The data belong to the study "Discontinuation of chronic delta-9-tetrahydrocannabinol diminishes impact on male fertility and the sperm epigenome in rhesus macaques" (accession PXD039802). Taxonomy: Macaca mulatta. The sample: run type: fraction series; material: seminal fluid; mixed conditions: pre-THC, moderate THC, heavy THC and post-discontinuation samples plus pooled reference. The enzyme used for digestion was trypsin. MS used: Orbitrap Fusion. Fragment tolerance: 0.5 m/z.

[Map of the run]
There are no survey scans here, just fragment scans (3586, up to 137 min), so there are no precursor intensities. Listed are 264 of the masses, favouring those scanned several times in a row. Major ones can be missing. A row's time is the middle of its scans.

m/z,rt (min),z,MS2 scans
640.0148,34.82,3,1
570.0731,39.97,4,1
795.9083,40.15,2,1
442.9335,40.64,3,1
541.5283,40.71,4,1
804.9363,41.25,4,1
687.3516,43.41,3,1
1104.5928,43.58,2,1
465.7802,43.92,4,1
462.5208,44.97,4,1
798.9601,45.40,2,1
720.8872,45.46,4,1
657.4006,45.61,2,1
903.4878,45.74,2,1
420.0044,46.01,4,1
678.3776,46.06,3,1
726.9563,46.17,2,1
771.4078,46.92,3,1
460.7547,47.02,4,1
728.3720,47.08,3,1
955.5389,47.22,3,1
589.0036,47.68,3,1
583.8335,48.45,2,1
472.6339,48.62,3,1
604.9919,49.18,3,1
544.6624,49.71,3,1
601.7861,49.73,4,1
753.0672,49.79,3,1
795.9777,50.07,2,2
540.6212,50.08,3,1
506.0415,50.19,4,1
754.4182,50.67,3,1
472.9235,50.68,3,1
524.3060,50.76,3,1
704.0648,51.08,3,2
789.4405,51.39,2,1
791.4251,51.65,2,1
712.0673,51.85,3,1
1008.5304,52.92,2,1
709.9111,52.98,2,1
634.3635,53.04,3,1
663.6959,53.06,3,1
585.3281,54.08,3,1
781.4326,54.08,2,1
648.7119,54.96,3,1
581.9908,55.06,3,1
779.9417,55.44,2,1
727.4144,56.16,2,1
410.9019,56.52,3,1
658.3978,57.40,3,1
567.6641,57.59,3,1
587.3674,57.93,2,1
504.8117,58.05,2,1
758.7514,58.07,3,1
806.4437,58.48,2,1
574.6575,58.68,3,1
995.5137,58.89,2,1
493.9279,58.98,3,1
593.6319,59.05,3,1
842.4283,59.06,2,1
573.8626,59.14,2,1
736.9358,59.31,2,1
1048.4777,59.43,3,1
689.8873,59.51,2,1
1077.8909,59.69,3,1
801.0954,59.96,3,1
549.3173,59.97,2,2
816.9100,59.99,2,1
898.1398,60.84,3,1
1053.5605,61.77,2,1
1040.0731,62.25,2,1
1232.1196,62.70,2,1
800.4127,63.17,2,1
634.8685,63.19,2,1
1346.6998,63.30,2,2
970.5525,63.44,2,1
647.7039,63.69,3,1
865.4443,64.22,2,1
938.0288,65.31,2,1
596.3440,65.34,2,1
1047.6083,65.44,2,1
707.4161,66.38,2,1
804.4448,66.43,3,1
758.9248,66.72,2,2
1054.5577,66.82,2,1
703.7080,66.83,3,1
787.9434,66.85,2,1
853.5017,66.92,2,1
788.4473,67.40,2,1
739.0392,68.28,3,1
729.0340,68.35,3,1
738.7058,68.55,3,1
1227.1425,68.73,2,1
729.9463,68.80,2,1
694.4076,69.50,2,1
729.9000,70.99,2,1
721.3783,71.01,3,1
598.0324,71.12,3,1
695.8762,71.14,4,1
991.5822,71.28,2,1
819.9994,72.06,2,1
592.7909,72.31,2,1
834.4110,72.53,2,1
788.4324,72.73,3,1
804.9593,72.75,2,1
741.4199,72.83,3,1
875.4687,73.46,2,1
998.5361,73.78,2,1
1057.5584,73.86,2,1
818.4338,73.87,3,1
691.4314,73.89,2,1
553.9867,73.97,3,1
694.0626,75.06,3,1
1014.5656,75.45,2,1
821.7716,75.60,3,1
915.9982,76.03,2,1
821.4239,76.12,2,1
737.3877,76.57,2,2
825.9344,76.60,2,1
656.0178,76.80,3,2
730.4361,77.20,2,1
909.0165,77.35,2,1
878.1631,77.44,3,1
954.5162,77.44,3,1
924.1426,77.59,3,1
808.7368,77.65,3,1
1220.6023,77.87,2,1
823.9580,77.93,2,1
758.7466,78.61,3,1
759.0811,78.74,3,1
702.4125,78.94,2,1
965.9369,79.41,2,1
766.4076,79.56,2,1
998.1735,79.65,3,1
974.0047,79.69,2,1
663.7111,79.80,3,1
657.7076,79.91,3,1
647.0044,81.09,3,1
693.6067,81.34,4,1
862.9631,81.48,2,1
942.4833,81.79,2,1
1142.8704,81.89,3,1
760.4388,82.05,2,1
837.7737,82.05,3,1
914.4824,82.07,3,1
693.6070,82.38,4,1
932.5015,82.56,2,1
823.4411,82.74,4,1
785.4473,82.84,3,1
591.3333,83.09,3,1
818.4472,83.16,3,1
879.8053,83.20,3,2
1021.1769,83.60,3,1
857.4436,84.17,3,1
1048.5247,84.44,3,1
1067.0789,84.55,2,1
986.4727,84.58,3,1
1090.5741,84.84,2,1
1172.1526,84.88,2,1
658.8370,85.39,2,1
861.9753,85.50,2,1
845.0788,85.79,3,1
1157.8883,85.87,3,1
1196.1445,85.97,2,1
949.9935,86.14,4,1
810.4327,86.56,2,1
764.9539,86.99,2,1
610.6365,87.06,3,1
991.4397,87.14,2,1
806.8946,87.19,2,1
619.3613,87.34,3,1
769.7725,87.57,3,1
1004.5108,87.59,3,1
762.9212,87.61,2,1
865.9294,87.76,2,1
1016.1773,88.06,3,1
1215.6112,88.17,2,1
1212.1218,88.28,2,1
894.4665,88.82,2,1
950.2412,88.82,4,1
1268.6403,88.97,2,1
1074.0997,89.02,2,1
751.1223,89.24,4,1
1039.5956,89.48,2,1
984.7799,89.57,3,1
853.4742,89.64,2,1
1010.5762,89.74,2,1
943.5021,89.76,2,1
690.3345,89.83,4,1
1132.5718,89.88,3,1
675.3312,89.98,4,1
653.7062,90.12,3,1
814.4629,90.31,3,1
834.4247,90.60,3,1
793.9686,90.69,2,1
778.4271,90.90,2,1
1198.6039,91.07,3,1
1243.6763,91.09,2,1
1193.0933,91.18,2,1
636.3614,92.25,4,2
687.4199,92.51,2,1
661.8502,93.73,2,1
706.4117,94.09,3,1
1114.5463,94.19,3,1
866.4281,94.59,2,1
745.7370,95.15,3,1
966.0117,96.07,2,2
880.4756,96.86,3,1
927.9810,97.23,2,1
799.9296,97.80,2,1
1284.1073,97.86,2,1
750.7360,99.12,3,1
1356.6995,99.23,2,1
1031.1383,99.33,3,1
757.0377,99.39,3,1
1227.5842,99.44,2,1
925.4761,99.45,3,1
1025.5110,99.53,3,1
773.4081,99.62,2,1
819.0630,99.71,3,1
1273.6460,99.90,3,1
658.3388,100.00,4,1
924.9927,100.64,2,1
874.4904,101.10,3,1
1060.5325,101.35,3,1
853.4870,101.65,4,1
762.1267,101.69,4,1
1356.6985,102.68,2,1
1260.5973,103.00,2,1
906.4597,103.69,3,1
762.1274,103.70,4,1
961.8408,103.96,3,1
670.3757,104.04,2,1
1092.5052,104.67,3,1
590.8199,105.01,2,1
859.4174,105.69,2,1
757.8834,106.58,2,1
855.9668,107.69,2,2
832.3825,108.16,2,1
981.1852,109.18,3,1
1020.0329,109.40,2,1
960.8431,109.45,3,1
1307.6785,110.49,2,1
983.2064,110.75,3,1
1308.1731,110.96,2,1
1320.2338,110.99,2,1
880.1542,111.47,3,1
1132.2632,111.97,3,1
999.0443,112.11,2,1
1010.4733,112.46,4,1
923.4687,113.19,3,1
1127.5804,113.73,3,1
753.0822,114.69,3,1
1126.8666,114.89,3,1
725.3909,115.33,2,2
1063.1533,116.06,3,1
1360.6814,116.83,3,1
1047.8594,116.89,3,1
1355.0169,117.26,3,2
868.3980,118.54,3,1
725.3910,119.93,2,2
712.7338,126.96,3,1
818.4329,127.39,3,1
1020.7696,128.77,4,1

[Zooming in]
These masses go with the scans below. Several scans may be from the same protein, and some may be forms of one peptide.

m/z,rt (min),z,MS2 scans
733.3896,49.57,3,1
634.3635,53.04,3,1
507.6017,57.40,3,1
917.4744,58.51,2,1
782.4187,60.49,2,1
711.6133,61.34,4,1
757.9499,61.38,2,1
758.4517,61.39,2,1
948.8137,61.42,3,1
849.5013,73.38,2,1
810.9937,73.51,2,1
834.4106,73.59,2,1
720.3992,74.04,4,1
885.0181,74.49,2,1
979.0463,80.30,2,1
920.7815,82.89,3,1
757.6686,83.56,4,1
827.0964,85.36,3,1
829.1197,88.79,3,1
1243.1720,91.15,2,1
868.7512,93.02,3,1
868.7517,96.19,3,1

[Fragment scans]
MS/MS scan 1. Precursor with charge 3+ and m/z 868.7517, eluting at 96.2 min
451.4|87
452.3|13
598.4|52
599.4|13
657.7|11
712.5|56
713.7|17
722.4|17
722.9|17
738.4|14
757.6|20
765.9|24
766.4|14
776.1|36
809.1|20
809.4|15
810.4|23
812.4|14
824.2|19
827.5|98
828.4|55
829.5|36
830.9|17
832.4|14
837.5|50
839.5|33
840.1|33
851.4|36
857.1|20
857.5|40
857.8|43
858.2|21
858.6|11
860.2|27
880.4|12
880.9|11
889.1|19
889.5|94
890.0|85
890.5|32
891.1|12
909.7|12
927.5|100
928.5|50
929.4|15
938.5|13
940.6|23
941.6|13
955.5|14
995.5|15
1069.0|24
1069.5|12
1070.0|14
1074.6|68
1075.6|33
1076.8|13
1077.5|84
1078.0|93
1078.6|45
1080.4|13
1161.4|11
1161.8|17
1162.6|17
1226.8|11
Matched peaks: y1 +K(+304.21) 451.4, y2 +F 598.4, y3 +N 712.5, y4 +N(+0.98) 827.5, y5 +L 940.6, y8 +DGN 1226.8, y10(2+) +GC(+57.02) 722.4, y11(2+) +S 765.9, y12(2+) +F 839.5, y13(2+) +V 889.1, b5 927.5, b6 +F 1074.6, b11(2+) 776.1, b16(2+) 1077.5, y4-H2O 809.4, b10-H2O(2+) 738.4, b4-H2O or y4-NH3 810.4, y1 13C 452.3, y2 13C 599.4, y3 13C 713.7, b5 13C 928.5, y5 13C 941.6, b6 13C 1075.6
Assignment: (+304.21)-C(+57.02)ESFVFSGC(+57.02)DGNLN(+0.98)NFK(+304.21)
Match probability: 80%
Other candidates: (+304.21)-C(+57.02)ESFVFSGC(+57.02)DGNLNN(+0.98)FK(+304.21) (15%)
The peaks do not settle the modification site.

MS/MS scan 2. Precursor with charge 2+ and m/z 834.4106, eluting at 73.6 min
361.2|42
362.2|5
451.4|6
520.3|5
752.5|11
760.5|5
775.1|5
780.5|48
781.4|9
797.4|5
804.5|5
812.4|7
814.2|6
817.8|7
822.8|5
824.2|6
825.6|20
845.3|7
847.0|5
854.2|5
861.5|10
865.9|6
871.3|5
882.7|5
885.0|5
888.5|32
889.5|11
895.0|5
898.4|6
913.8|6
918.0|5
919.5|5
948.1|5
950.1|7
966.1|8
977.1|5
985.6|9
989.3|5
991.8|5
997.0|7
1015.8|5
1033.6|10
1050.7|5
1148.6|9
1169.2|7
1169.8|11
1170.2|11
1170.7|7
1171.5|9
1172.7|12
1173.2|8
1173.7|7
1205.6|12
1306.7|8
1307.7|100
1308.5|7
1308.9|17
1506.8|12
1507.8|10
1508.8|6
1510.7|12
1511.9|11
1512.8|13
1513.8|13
Matched peaks: y2 +WR 361.2, y7 888.5, y9 +PY 1148.6, y10 +G 1205.6, y11 +T 1306.7, b3 +(+304.21)-GTG 520.3, b5 +PY 780.5, b10 1307.7, y7-NH3 871.3, a5 752.5, y8-H2O or a8 1033.6, parent-H2O(2+) 825.6, b5 13C 781.4, y7 13C 889.5
Assignment: (+304.21)-GTGPYPPSMDWR
Match probability: 90%

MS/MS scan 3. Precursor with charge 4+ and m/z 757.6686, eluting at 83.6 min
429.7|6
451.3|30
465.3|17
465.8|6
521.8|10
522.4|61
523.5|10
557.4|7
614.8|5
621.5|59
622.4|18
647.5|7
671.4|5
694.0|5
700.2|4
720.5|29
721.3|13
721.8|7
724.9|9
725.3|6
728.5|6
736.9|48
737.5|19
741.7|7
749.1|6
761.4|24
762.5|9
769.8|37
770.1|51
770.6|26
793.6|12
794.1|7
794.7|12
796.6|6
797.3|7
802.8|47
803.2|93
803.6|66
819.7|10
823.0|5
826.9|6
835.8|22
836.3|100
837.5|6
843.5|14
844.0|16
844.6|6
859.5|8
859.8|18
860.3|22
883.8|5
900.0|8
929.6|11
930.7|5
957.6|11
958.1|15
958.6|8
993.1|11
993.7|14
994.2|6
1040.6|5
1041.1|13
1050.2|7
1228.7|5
Matched peaks: y1 +K(+304.21) 451.3, y2 +A 522.4, y3 +V 621.5, y4 +V 720.5, y5 +V 819.7, y12(2+) 843.5, y13(2+) +I 900.0, y14(2+) +D 957.6, y15(2+) +A 993.1, b3 +(+304.21)-NID 647.5, b4 +N 761.4, b6 +PA 929.6, b7(2+) +L 521.8, b9 +AD 1228.7, b12(2+) +IYT 803.6, b17(3+) 736.9, b18(3+) +V 770.1, b19(3+) +V 802.8, b21(3+) +VA 859.8, y2 13C 523.5, y3 13C 622.4, b4 13C 762.5
Assignment: (+304.21)-NIDNPALADIYTEHAHQVVVAK(+304.21) picked at isotope +1
Match probability: 80%
Other candidates: (+304.21)-NIDNPALADIYTEHAHQ(+0.98)VVVAK(+304.21) (10%)
The 1 Da shift has two readings: isotope or deamidation.

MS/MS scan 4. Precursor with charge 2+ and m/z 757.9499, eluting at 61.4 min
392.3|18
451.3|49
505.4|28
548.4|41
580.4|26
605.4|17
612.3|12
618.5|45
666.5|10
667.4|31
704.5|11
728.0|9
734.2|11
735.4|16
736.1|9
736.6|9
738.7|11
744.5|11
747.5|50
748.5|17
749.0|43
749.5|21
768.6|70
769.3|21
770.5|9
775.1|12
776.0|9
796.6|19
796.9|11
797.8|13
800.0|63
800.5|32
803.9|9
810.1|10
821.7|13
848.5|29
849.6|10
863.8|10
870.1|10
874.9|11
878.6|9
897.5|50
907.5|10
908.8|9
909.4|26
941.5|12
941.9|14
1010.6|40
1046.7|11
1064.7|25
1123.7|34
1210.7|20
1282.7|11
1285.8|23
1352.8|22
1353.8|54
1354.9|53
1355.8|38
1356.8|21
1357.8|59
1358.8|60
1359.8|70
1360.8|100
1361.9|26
Matched peaks: y1 +K(+304.21) 451.3, y2 +E 580.4, y3 +S 667.4, y4 +T 768.6, y5 +E 897.5, y6 +L 1010.6, y7 +L 1123.7, b1 +(+304.21)-S 392.3, b2 +L 505.4, b3 +L 618.5, b4 +E 747.5, b5 +T 848.5, b7 +SE 1064.7, parent-H2O(2+) 749.0, b4 13C 748.5, b5 13C 849.6
Assignment: (+304.21)-SLLETSEK(+304.21)
Match probability: 99%

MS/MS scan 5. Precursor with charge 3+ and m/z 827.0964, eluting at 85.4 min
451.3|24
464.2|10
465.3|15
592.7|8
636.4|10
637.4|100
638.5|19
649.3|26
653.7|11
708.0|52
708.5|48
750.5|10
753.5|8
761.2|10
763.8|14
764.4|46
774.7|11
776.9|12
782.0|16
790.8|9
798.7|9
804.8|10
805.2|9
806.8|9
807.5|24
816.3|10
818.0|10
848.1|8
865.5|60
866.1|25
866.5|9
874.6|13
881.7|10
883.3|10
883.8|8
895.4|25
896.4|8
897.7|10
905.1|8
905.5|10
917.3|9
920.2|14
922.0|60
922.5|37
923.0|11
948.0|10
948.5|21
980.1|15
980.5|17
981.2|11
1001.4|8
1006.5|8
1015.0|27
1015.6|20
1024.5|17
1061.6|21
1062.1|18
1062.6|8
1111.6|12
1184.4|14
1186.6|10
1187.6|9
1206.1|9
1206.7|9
Matched peaks: y1 +K(+304.21) 451.3, y2 +W 637.4, y3 +I 750.5, y4 +G 807.5, y6 +AQ 1006.5, y14(2+) 980.1, b6 948.5, b7 +Y 1111.6, b13(2+) 865.5, b14(2+) +I 922.0, y2 13C 638.5
Assignment: (+304.21)-ESEQGLYTC(+57.02)TAQGIWK(+304.21)
Match probability: 99%

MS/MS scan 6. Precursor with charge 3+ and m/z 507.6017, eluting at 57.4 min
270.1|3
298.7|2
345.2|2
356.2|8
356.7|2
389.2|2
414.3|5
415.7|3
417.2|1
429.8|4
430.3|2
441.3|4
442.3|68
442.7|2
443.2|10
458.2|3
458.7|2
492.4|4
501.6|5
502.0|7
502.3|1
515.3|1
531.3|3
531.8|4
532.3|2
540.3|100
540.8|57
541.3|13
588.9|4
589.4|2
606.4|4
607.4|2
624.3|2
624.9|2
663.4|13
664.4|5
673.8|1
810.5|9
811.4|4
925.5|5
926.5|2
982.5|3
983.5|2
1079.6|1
Matched peaks: y4 492.4, y5 +N 606.4, y6 +G 663.4, y7 +F 810.5, y8 +D 925.5, y9 +G 982.5, y10 +P 1079.6, y10(2+) 540.3, b1 +(+304.21)-H 442.3, b4(2+) +PGD 356.2, b5(2+) +F 429.8, b6(2+) +G 458.2, b8(2+) +NF 588.9, b9(2+) +A 624.3, y10-H2O(2+) 531.3, a1 414.3, y5 13C 607.4, y6 13C 664.4, y7 13C 811.4, y8 13C 926.5, y9 13C 983.5
Assignment: (+304.21)-HPGDFGNFAVR
Match probability: 99%

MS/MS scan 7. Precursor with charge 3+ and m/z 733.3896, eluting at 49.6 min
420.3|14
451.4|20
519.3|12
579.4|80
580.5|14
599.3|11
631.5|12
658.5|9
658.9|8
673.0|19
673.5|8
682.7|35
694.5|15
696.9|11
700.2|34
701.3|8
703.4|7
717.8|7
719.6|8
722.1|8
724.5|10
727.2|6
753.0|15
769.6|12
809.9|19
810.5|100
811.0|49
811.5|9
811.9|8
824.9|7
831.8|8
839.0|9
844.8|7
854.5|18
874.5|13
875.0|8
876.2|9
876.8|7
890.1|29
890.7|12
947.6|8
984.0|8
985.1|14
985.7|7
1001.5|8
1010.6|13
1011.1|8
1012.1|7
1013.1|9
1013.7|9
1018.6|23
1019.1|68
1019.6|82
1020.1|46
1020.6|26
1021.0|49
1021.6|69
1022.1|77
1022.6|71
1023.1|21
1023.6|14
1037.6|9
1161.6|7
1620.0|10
Matched peaks: y1 +K(+304.21) 451.4, y3 +GA 579.4, y4 +D 694.5, y5 +C(+57.02) 854.5, y6 +F 1001.5, y7 +C(+57.02) 1161.6, y10(2+) +K(+304.21)GQ 890.1, b1 +(+304.21)-D 420.3, b4 +K(+304.21)GQ 1037.6, b4(2+) 519.3, b5(2+) +C(+57.02) 599.3, b6(2+) +F 673.0, b7(2+) +C(+57.02) 753.0, b8 +D 1620.0, b8(2+) 810.5, b9(2+) +G 839.0, b10(2+) +A 874.5, b4-H2O 1019.6, y3 13C 580.5
Assignment: (+304.21)-DK(+304.21)GQC(+57.02)FC(+57.02)DGAK(+304.21)
Match probability: 99%

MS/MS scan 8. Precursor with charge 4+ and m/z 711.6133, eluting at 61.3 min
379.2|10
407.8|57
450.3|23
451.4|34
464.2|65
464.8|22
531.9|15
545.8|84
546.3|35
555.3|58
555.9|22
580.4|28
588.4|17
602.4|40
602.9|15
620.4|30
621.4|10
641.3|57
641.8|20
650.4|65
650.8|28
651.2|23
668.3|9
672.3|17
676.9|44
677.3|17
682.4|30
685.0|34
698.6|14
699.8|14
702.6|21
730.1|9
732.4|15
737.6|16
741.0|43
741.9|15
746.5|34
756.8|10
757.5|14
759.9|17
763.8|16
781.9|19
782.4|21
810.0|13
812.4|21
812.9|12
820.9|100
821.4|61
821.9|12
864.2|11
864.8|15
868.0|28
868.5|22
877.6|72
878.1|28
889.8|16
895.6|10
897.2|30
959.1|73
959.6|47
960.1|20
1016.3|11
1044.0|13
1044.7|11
Matched peaks: y1 +K(+304.21) 451.4, y2 +E 580.4, y7(2+) 555.3, y9(2+) +GD 641.3, y10(2+) +A 676.9, y11(2+) +Q 741.0, y12(2+) +C(+57.02) 820.9, y13(2+) +L 877.6, y14(2+) +Y 959.1, y16(2+) +GL 1044.0, b3 +(+304.21)-LSD 620.4, b4 +H 757.5, b5(2+) +G 407.8, b6(2+) +L 464.2, b7(2+) +Y 545.8, b9(2+) +LC(+57.02) 682.4, b10(2+) +Q 746.5, b11(2+) +A 781.9, b13(2+) +GD 868.0, b8(2+) or b3-H2O 602.4, b3 13C 621.4
Assignment: (+304.21)-LSDHGLYLC(+57.02)QAGDGSNRDEK(+304.21)
Match probability: 99%

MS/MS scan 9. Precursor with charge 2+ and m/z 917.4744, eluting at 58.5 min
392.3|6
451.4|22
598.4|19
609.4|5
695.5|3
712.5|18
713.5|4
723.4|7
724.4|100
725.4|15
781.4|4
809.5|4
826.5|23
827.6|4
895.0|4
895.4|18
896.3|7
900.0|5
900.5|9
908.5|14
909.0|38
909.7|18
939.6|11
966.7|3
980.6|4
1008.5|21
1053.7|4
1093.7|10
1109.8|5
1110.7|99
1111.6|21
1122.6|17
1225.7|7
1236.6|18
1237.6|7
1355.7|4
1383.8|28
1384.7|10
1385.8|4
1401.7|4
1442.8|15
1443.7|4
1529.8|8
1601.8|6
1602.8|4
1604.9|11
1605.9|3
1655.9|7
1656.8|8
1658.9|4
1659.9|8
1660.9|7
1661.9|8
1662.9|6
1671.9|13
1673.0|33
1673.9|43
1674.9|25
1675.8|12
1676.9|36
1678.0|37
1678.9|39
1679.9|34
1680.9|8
Matched peaks: y1 +K(+304.21) 451.4, y2 +F 598.4, y3 +N 712.5, y4 +N 826.5, y5 +L 939.6, y6 +N 1053.7, y7 +G 1110.7, y8 +D 1225.7, y10 +GC(+57.02) 1442.8, b1 +(+304.21)-S 392.3, b3 +GC(+57.02) 609.4, b4 +D 724.4, b5 +G 781.4, b6 +N 895.4, b7 +L 1008.5, b8 +N 1122.6, b9 +N 1236.6, b10 +F 1383.8, y3-NH3 695.5, y4-NH3 809.5, y7-NH3 1093.7, a7 980.6, a10 1355.7, parent-H2O(2+) 908.5, y3 13C 713.5, b4 13C 725.4, y4 13C 827.6, b6 13C 896.3, y7 13C 1111.6, b9 13C 1237.6, b10 13C 1384.7, y10 13C 1443.7
Assignment: (+304.21)-SGC(+57.02)DGNLNNFK(+304.21)
Match probability: 99%

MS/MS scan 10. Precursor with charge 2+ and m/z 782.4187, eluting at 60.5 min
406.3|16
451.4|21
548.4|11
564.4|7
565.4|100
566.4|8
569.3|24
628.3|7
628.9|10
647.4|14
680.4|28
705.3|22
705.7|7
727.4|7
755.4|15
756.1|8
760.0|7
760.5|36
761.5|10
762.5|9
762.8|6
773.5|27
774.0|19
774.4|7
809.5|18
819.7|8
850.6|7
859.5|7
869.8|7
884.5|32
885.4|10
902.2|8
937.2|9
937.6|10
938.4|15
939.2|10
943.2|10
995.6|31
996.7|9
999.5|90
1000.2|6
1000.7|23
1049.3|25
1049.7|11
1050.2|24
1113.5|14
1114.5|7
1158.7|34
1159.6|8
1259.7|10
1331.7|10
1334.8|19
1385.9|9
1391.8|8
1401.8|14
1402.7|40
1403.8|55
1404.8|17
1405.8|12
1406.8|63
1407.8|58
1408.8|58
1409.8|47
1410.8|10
Matched peaks: y1 +K(+304.21) 451.4, y2 +N 565.4, y3 +D 680.4, y4 +E 809.5, y5 +W 995.6, y6 +Y 1158.7, b1 +(+304.21)-T 406.3, b2 +Y 569.3, b3 +W 755.4, b4 +E 884.5, b5 +D 999.5, b6 +N 1113.5, y2-NH3 548.4, a3 727.4, parent-H2O(2+) 773.5, y2 13C 566.4, b4 13C 885.4, y5 13C 996.7, b6 13C 1114.5, y6 13C 1159.6
Assignment: (+304.21)-TYWEDNK(+304.21)
Match probability: 99%

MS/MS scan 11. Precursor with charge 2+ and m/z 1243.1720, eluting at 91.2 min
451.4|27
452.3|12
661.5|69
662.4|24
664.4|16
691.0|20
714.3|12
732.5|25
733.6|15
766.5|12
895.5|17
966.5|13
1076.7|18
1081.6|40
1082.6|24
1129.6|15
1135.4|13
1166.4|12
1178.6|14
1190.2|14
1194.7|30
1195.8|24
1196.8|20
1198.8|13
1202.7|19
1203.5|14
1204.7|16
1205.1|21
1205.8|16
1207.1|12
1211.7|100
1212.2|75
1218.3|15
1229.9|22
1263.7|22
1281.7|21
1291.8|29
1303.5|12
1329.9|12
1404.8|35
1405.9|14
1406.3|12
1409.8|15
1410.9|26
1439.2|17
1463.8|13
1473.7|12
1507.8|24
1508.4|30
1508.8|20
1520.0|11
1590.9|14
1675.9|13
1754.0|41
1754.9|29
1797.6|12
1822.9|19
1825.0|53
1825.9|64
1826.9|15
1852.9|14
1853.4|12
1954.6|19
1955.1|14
Matched peaks: y1 +K(+304.21) 451.4, y3 +PL 661.5, y4 +A 732.5, y7 +SQE 1076.7, y9 +GA 1204.7, y10 +S 1291.8, y11 +L 1404.8, y12 +D 1520.0, y13 +A 1590.9, b4 766.5, b5 +E 895.5, b6 +A 966.5, b7 +D 1081.6, b8 +L 1194.7, b9 +S 1281.7, b11 +GA 1409.8, b14 +SQE 1754.0, b15 +A 1825.0, y8-H2O 1129.6, b9-H2O 1263.7, y3 13C 662.4, y4 13C 733.6, b7 13C 1082.6, b8 13C 1195.8, y11 13C 1405.9, b14 13C 1754.9, b15 13C 1825.9
Assignment: (+304.21)-IFSNEADLSGASQEAPLK(+304.21)
Match probability: 99%

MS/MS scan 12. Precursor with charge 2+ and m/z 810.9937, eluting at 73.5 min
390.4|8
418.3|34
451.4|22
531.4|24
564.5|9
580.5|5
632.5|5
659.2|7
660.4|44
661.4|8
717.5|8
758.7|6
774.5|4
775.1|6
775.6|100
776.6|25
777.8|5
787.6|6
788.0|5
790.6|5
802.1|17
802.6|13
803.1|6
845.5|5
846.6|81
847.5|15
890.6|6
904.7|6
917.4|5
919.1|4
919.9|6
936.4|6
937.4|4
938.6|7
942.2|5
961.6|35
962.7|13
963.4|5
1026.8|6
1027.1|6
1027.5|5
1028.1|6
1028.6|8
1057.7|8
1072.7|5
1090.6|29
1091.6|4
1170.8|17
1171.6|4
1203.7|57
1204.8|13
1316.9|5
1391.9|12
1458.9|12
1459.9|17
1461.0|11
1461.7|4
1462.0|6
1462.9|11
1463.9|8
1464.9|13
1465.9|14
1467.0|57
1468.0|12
Matched peaks: y1 +K(+304.21) 451.4, y2 +L 564.5, y4 +PN 775.6, y5 +E 904.7, y6 +G 961.6, y7 +E 1090.6, y8 +I 1203.7, b1 +(+304.21)-I 418.3, b2 +I 531.4, b3 +E 660.4, b4 +G 717.5, b5 +E 846.6, b7 +PN 1057.7, b8 +L 1170.8, y7-H2O 1072.7, a1 390.4, a3 632.5, parent-H2O(2+) 802.1, b3 13C 661.4, y4 13C 776.6, b5 13C 847.5, y6 13C 962.7, y7 13C 1091.6, b8 13C 1171.6, y8 13C 1204.8
Assignment: (+304.21)-IIEGEPNLK(+304.21)
Match probability: 99%

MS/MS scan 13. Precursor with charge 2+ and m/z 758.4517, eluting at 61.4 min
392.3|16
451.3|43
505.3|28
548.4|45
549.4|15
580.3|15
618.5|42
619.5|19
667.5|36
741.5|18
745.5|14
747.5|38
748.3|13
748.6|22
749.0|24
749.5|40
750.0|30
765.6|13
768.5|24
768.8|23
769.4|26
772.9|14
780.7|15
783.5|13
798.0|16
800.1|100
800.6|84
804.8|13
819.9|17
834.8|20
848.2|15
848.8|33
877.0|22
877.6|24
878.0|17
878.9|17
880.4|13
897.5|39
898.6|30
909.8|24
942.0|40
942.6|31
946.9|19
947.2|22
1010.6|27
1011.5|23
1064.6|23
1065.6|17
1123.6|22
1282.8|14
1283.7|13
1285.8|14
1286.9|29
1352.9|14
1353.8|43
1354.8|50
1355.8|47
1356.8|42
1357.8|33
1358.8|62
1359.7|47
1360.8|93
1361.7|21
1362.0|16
Matched peaks: y1 +K(+304.21) 451.3, y2 +E 580.3, y3 +S 667.5, y4 +T 768.5, y5 +E 897.5, y6 +L 1010.6, y7 +L 1123.6, b1 +(+304.21)-S 392.3, b2 +L 505.3, b3 +L 618.5, b4 +E 747.5, b7 +TSE 1064.6, parent-H2O(2+) 749.0, b3 13C 619.5, b7 13C 1065.6
Assignment: (+304.21)-SLLETSEK(+304.21) picked at isotope +1
Match probability: 99%

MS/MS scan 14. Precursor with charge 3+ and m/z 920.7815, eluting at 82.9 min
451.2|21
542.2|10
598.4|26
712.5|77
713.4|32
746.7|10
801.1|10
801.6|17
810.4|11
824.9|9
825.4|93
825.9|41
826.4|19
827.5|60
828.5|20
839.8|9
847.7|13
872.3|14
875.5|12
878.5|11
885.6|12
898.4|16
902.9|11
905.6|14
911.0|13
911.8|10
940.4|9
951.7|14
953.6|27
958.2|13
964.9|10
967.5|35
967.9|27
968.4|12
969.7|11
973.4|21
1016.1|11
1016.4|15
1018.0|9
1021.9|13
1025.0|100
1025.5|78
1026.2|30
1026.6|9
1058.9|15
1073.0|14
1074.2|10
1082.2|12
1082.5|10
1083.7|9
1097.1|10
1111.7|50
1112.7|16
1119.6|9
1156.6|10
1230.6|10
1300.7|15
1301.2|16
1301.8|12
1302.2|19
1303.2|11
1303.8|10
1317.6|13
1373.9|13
Against scan 9, this peptide measures about 926.39 Da heavier. Recurring here: that scan's y1, y2 and y3.
Matched peaks: y1 +K(+304.21) 451.2, y2 +F 598.4, y3 +N 712.5, y4 +N(+0.98) 827.5, y5 +L 940.4, y7 +GN 1111.7, b7 1230.6, b8 +S 1317.6, b11(2+) +GC(+57.02)D 825.4, b13(2+) +GN 911.0, b14(2+) +L 967.5, b15(2+) +N(+0.98) 1025.0, b16(2+) +N 1082.2, b15-H2O(2+) 1016.1, b16-H2O(2+) 1073.0, y3 13C 713.4, y4 13C 828.5, y7 13C 1112.7
Assignment: (+304.21)-RC(+57.02)ESFVFSGC(+57.02)DGNLN(+0.98)NFK(+304.21)
Match probability: 95%

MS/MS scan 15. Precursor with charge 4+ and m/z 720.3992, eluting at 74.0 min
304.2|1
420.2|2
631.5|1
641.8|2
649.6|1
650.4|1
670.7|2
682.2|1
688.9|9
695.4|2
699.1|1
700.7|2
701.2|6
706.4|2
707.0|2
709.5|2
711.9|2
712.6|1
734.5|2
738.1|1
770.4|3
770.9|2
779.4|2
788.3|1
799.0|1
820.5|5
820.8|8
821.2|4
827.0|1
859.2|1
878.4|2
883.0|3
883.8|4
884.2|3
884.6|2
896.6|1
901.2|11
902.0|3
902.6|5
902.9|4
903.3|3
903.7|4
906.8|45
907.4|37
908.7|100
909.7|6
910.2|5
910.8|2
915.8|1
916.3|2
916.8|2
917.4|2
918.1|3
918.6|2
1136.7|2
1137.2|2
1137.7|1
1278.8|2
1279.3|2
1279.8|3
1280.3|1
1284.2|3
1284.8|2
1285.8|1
Matched peaks: b6(2+) 641.8, b7(2+) +E 706.4, b8(2+) +Q 770.4
Assignment: (+304.21)-DTEEAK(+304.21)EQINNYVEK(+304.21)R
Match probability: 90%

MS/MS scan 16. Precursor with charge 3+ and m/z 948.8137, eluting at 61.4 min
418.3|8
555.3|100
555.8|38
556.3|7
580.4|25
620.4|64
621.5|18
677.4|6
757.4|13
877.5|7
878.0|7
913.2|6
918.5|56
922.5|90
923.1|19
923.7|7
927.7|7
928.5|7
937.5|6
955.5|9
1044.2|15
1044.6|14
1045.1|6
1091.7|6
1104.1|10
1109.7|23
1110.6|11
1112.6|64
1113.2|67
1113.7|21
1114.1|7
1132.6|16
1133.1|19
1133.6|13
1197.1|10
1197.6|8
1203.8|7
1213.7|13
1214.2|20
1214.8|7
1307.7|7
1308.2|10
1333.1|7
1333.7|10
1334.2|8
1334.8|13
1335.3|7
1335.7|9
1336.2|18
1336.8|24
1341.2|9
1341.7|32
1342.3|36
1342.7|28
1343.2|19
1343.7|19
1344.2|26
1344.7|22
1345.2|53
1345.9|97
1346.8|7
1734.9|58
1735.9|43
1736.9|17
Matched peaks: y2 +EK(+304.21) 580.4, y7 1109.7, y7(2+) 555.3, y13(2+) 877.5, y16(2+) +GLY 1044.2, y17(2+) +H 1112.6, y19(2+) +SD 1213.7, b1 +(+304.21)-L 418.3, b3 +SD 620.4, b4 +H 757.4, b6 +GL 927.7, b8 +YL 1203.8, b13 1734.9, b18(2+) 1132.6, b19(2+) +E 1197.1, y7-H2O 1091.7, b9-H2O 1345.9, b3 13C 621.5, y7 13C 1110.6, b9-H2O 13C 1346.8, b13 13C 1735.9
Assignment: (+304.21)-LSDHGLYLC(+57.02)QAGDGSNRDEK(+304.21) picked at isotope +1
Match probability: 90%

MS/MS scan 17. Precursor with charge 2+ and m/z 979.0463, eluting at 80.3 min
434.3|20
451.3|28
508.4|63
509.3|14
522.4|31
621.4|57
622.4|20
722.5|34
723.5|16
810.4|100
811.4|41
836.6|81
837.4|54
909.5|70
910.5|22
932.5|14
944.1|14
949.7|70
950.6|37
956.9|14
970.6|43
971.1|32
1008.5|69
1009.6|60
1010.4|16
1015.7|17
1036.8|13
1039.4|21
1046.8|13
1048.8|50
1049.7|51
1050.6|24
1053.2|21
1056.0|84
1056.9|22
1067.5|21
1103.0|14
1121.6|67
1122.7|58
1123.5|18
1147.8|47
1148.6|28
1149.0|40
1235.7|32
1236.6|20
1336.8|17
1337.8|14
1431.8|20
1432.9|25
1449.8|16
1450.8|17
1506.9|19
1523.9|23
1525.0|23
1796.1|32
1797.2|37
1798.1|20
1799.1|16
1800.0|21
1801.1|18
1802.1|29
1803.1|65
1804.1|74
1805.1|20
Matched peaks: y1 +K(+304.21) 451.3, y2 +G 508.4, y3 +L 621.4, y4 +T 722.5, y5 +N 836.6, y6 +I 949.7, y7 +V 1048.8, y8 +V 1147.8, y11 +TC(+57.02)D 1523.9, b1 +(+304.21)-E 434.3, b4 +TC(+57.02)D 810.4, b5 +V 909.5, b6 +V 1008.5, b7 +I 1121.6, b8 +N 1235.7, b9 +T 1336.8, b10 +L 1449.8, b10-H2O 1431.8, b11 or y11-NH3 1506.9, y2 13C 509.3, y3 13C 622.4, y4 13C 723.5, b4 13C 811.4, y5 13C 837.4, b5 13C 910.5, y6 13C 950.6, b7 13C 1122.7, b8 13C 1236.6, b9 13C 1337.8, b10 13C 1450.8, y11 13C 1525.0
Assignment: (+304.21)-ETC(+57.02)DVVINTLGK(+304.21)
Match probability: 99%

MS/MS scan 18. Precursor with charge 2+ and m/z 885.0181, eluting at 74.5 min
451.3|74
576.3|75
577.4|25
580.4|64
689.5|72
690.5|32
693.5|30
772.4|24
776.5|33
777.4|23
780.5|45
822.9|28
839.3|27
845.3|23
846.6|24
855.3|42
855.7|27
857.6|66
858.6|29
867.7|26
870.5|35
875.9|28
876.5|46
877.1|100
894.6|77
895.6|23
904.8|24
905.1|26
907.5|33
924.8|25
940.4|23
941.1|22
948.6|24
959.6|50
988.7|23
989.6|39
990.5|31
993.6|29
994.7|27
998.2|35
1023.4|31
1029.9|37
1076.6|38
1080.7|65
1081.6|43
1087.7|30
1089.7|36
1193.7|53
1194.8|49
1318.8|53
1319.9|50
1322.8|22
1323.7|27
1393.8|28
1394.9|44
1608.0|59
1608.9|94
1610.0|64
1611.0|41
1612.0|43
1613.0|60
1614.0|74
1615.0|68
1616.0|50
Matched peaks: y1 +K(+304.21) 451.3, y2 +E 580.4, y3 +L 693.5, y4 +S 780.5, y5 +N 894.6, y6 +V 993.6, y7 +S 1080.7, y8 +L 1193.7, y9 +E 1322.8, y10 +A 1393.8, b3 +(+304.21)-AAE 576.3, b4 +L 689.5, b5 +S 776.5, b7 +VN 989.6, b8 +S 1076.6, b10 +LE 1318.8, b6-H2O 857.6, parent-H2O(2+) 875.9, b3 13C 577.4, b4 13C 690.5, b6-H2O 13C 858.6, y5 13C 895.6, b7 13C 990.5, y7 13C 1081.6, y8 13C 1194.8, b10 13C 1319.9
Assignment: (+304.21)-AAELSVNSLEK(+304.21)
Match probability: 99%

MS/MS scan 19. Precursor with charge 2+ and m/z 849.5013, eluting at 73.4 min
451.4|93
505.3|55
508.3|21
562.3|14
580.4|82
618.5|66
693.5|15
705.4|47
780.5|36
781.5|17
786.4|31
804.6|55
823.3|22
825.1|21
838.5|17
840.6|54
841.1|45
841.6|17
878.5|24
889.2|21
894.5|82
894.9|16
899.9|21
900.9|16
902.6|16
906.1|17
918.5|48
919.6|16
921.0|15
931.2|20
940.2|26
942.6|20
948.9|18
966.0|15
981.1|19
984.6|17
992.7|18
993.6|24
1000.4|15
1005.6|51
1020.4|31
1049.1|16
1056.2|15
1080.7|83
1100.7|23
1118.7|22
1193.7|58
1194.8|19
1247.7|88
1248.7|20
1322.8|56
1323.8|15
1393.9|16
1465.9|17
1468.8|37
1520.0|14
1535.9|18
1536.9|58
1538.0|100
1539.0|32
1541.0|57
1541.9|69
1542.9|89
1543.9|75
Relative to scan 18, this peptide measures about 71.03 Da lighter. Shared peaks include scan 18's y2, y3, y4, y5, y6, y7, y8 and y9. Shifted by that mass: that scan's b3 to 505.3 (b2 here), b4 to 618.5 (b3 here), b5 to 705.4 (b4 here), b7 to 918.5 (b6 here), b8 to 1005.6 (b7 here).
Matched peaks: y1 +K(+304.21) 451.4, y2 +E 580.4, y3 +L 693.5, y4 +S 780.5, y5 +N 894.5, y6 +V 993.6, y7 +S 1080.7, y8 +L 1193.7, y9 +E 1322.8, b2 +(+304.21)-AE 505.3, b3 +L 618.5, b4 +S 705.4, b5 +V 804.6, b6 +N 918.5, b7 +S 1005.6, b8 +L 1118.7, b9 +E 1247.7, y2-H2O 562.3, b8-H2O 1100.7, parent-H2O(2+) 840.6, y4 13C 781.5, b6 13C 919.6, y8 13C 1194.8, b9 13C 1248.7, y9 13C 1323.8
Assignment: (+304.21)-AELSVNSLEK(+304.21)
Match probability: 99%

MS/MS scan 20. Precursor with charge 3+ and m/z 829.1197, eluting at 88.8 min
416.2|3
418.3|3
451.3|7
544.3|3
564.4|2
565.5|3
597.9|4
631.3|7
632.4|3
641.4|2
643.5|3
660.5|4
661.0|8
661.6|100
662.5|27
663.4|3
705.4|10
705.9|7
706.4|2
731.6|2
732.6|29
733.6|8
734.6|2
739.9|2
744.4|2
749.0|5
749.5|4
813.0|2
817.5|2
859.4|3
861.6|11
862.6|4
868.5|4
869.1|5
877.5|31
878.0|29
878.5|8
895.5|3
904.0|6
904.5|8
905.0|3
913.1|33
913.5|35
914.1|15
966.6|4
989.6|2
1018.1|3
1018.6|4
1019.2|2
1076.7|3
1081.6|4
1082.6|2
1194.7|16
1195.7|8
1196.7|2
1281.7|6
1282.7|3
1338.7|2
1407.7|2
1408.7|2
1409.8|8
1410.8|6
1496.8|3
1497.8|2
The same neutral mass as scan 11, in a different charge state, but 2 min earlier. Shared peaks include scan 11's b7, b8, b9, b11, y1, y3, y4 and y7.
Matched peaks: y1 +K(+304.21) 451.3, y3 +PL 661.6, y4 +A 732.6, y5 +E 861.6, y6 +Q 989.6, y7 +S 1076.7, b1 +(+304.21)-I 418.3, b2 +F 565.5, b5 +SNE 895.5, b6 +A 966.6, b7 +D 1081.6, b8 +L 1194.7, b9 +S 1281.7, b9(2+) 641.4, b10 +G 1338.7, b11 +A 1409.8, b11(2+) 705.4, b12 +S 1496.8, b12(2+) 749.0, b14(2+) +QE 877.5, b15(2+) +A 913.1, b17(2+) +PL 1018.1, y3-H2O 643.5, b10-H2O(2+) 661.0, b14-H2O(2+) 868.5, b15-H2O(2+) 904.0, y3 13C 662.5, y4 13C 733.6, y5 13C 862.6, b7 13C 1082.6, b8 13C 1195.7, b9 13C 1282.7, b11 13C 1410.8, b12 13C 1497.8
Assignment: (+304.21)-IFSNEADLSGASQEAPLK(+304.21)
Match probability: 99%

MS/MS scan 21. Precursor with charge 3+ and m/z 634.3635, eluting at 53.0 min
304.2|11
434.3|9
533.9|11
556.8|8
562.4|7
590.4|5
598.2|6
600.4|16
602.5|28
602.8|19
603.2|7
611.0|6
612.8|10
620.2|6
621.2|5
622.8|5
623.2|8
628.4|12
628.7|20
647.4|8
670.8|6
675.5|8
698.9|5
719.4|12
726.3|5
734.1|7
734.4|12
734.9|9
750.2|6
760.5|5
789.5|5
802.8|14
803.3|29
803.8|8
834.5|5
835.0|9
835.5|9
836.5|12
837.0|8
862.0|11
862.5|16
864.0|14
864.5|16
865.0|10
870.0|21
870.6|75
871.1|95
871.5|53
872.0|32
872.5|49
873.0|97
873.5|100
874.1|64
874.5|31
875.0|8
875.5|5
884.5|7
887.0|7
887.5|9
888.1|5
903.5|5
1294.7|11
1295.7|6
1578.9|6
Matched peaks: y2(2+) +K(+304.21)R 304.2, y4 +VE 835.5, y6(2+) +NY 556.8, y9(2+) +QIN 734.4, b1 +(+304.21)-E 434.3, b2 +Q 562.4, b3 +I 675.5, b4 +N 789.5, b5 +N 903.5, b6(2+) +Y 533.9, b8 +VE 1294.7, b9(2+) +K(+304.21) 864.5, y2-NH3 590.4, y3-NH3 719.4, a3 647.4, parent-H2O(3+) 628.7, b8 13C 1295.7
Assignment: (+304.21)-EQINNYVEK(+304.21)R
Match probability: 90%

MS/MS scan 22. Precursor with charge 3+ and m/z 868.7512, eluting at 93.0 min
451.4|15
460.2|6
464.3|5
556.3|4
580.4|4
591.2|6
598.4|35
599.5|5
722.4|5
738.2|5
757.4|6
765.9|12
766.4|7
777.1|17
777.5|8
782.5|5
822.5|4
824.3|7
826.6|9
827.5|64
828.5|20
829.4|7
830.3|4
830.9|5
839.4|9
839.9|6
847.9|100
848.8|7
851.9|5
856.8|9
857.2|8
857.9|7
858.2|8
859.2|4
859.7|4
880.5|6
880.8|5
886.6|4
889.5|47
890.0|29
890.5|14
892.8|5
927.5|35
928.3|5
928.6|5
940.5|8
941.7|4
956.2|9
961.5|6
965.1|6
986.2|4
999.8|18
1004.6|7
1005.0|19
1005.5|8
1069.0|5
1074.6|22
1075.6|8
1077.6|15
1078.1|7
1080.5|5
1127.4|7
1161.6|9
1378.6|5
Relative to scan 14, this peptide measures about 156.09 Da lighter. The peaks in common include scan 14's y1, y2, y4 and y5. Moved by the same mass: that scan's b7 to 1074.6 (b6 here), b8 to 1161.6 (b7 here).
Matched peaks: y1 +K(+304.21) 451.4, y2 +F 598.4, y4 +NN(+0.98) 827.5, y5 +L 940.5, y7(2+) +GN 556.3, y10(2+) +GC(+57.02)D 722.4, y11(2+) +S 765.9, y12(2+) +F 839.4, b5 927.5, b6 +F 1074.6, b7 +S 1161.6, b9 +GC(+57.02) 1378.6, b16(2+) 1077.6, y2-H2O 580.4, y2 13C 599.5, y5 13C 941.7, b6 13C 1075.6
Assignment: (+304.21)-C(+57.02)ESFVFSGC(+57.02)DGNLNN(+0.98)FK(+304.21)
Match probability: 70%
Other candidates: (+304.21)-C(+57.02)ESFVFSGC(+57.02)DGNLN(+0.98)NFK(+304.21) (25%)
The peaks do not settle the modification site.

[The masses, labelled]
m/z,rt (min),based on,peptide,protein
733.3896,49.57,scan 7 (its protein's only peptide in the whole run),(+304.21)-DK(+304.21)GQC(+57.02)FC(+57.02)DGAK(+304.21),COL4A3 (rests on one peptide)
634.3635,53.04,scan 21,(+304.21)-EQINNYVEK(+304.21)R,Alpha-1-antitrypsin (A0A5F8ANV5)
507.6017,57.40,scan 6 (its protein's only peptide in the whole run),(+304.21)-HPGDFGNFAVR,SOD3 (rests on one peptide)
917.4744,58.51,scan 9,(+304.21)-SGC(+57.02)DGNLNNFK(+304.21),SPINT4
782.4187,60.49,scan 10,(+304.21)-TYWEDNK(+304.21),CPE
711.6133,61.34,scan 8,(+304.21)-LSDHGLYLC(+57.02)QAGDGSNRDEK(+304.21),PIGR
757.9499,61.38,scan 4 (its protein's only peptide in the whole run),(+304.21)-SLLETSEK(+304.21),EGF (rests on one peptide)
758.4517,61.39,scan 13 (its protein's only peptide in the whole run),(+304.21)-SLLETSEK(+304.21) picked at isotope +1,EGF (rests on one peptide)
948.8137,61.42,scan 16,(+304.21)-LSDHGLYLC(+57.02)QAGDGSNRDEK(+304.21) picked at isotope +1,PIGR
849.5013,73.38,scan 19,(+304.21)-AELSVNSLEK(+304.21),CTSH
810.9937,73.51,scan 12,(+304.21)-IIEGEPNLK(+304.21),PIGR
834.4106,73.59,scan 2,(+304.21)-GTGPYPPSMDWR,CTSH
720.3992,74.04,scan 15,(+304.21)-DTEEAK(+304.21)EQINNYVEK(+304.21)R,Alpha-1-antitrypsin (A0A5F8ANV5)
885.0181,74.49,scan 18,(+304.21)-AAELSVNSLEK(+304.21),CTSH
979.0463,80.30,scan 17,(+304.21)-ETC(+57.02)DVVINTLGK(+304.21),PIGR
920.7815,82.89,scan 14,(+304.21)-RC(+57.02)ESFVFSGC(+57.02)DGNLN(+0.98)NFK(+304.21),SPINT4
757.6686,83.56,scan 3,(+304.21)-NIDNPALADIYTEHAHQVVVAK(+304.21) picked at isotope +1 (uncertain),WDR1
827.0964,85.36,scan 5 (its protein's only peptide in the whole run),(+304.21)-ESEQGLYTC(+57.02)TAQGIWK(+304.21),C1R (rests on one peptide)
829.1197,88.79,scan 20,(+304.21)-IFSNEADLSGASQEAPLK(+304.21),Alpha-1-antitrypsin (A0A5F8ANV5)
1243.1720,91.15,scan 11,(+304.21)-IFSNEADLSGASQEAPLK(+304.21),Alpha-1-antitrypsin (A0A5F8ANV5)
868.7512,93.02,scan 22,(+304.21)-C(+57.02)ESFVFSGC(+57.02)DGNLNN(+0.98)FK(+304.21) (site uncertain),SPINT4
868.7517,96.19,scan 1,(+304.21)-C(+57.02)ESFVFSGC(+57.02)DGNLN(+0.98)NFK(+304.21) (site uncertain),SPINT4

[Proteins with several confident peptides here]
- Scans 1, 9, 14 and 22: 3 peptides of Serine peptidase inhibitor, Kunitz type 4 (SPINT4, F7E004). These scans cover residues 65-82 of its 101 residues.
- Scans 2, 18 and 19: 3 peptides of Pro-cathepsin H (CTSH, F6R7P5). These scans cover residues 22-32 and 112-123 of its 335 residues.
- Scans 8, 12, 16 and 17: 3 peptides of Polymeric immunoglobulin receptor (PIGR, F6WY82). These scans cover residues 212-231, 277-288 and 457-465 of its 764 residues.
- Scans 11, 15, 20 and 21: 3 peptides of Alpha-1-antitrypsin (LOC701220, A0A5F8ANV5). These scans cover residues 174-189 and 336-353 of its 419 residues.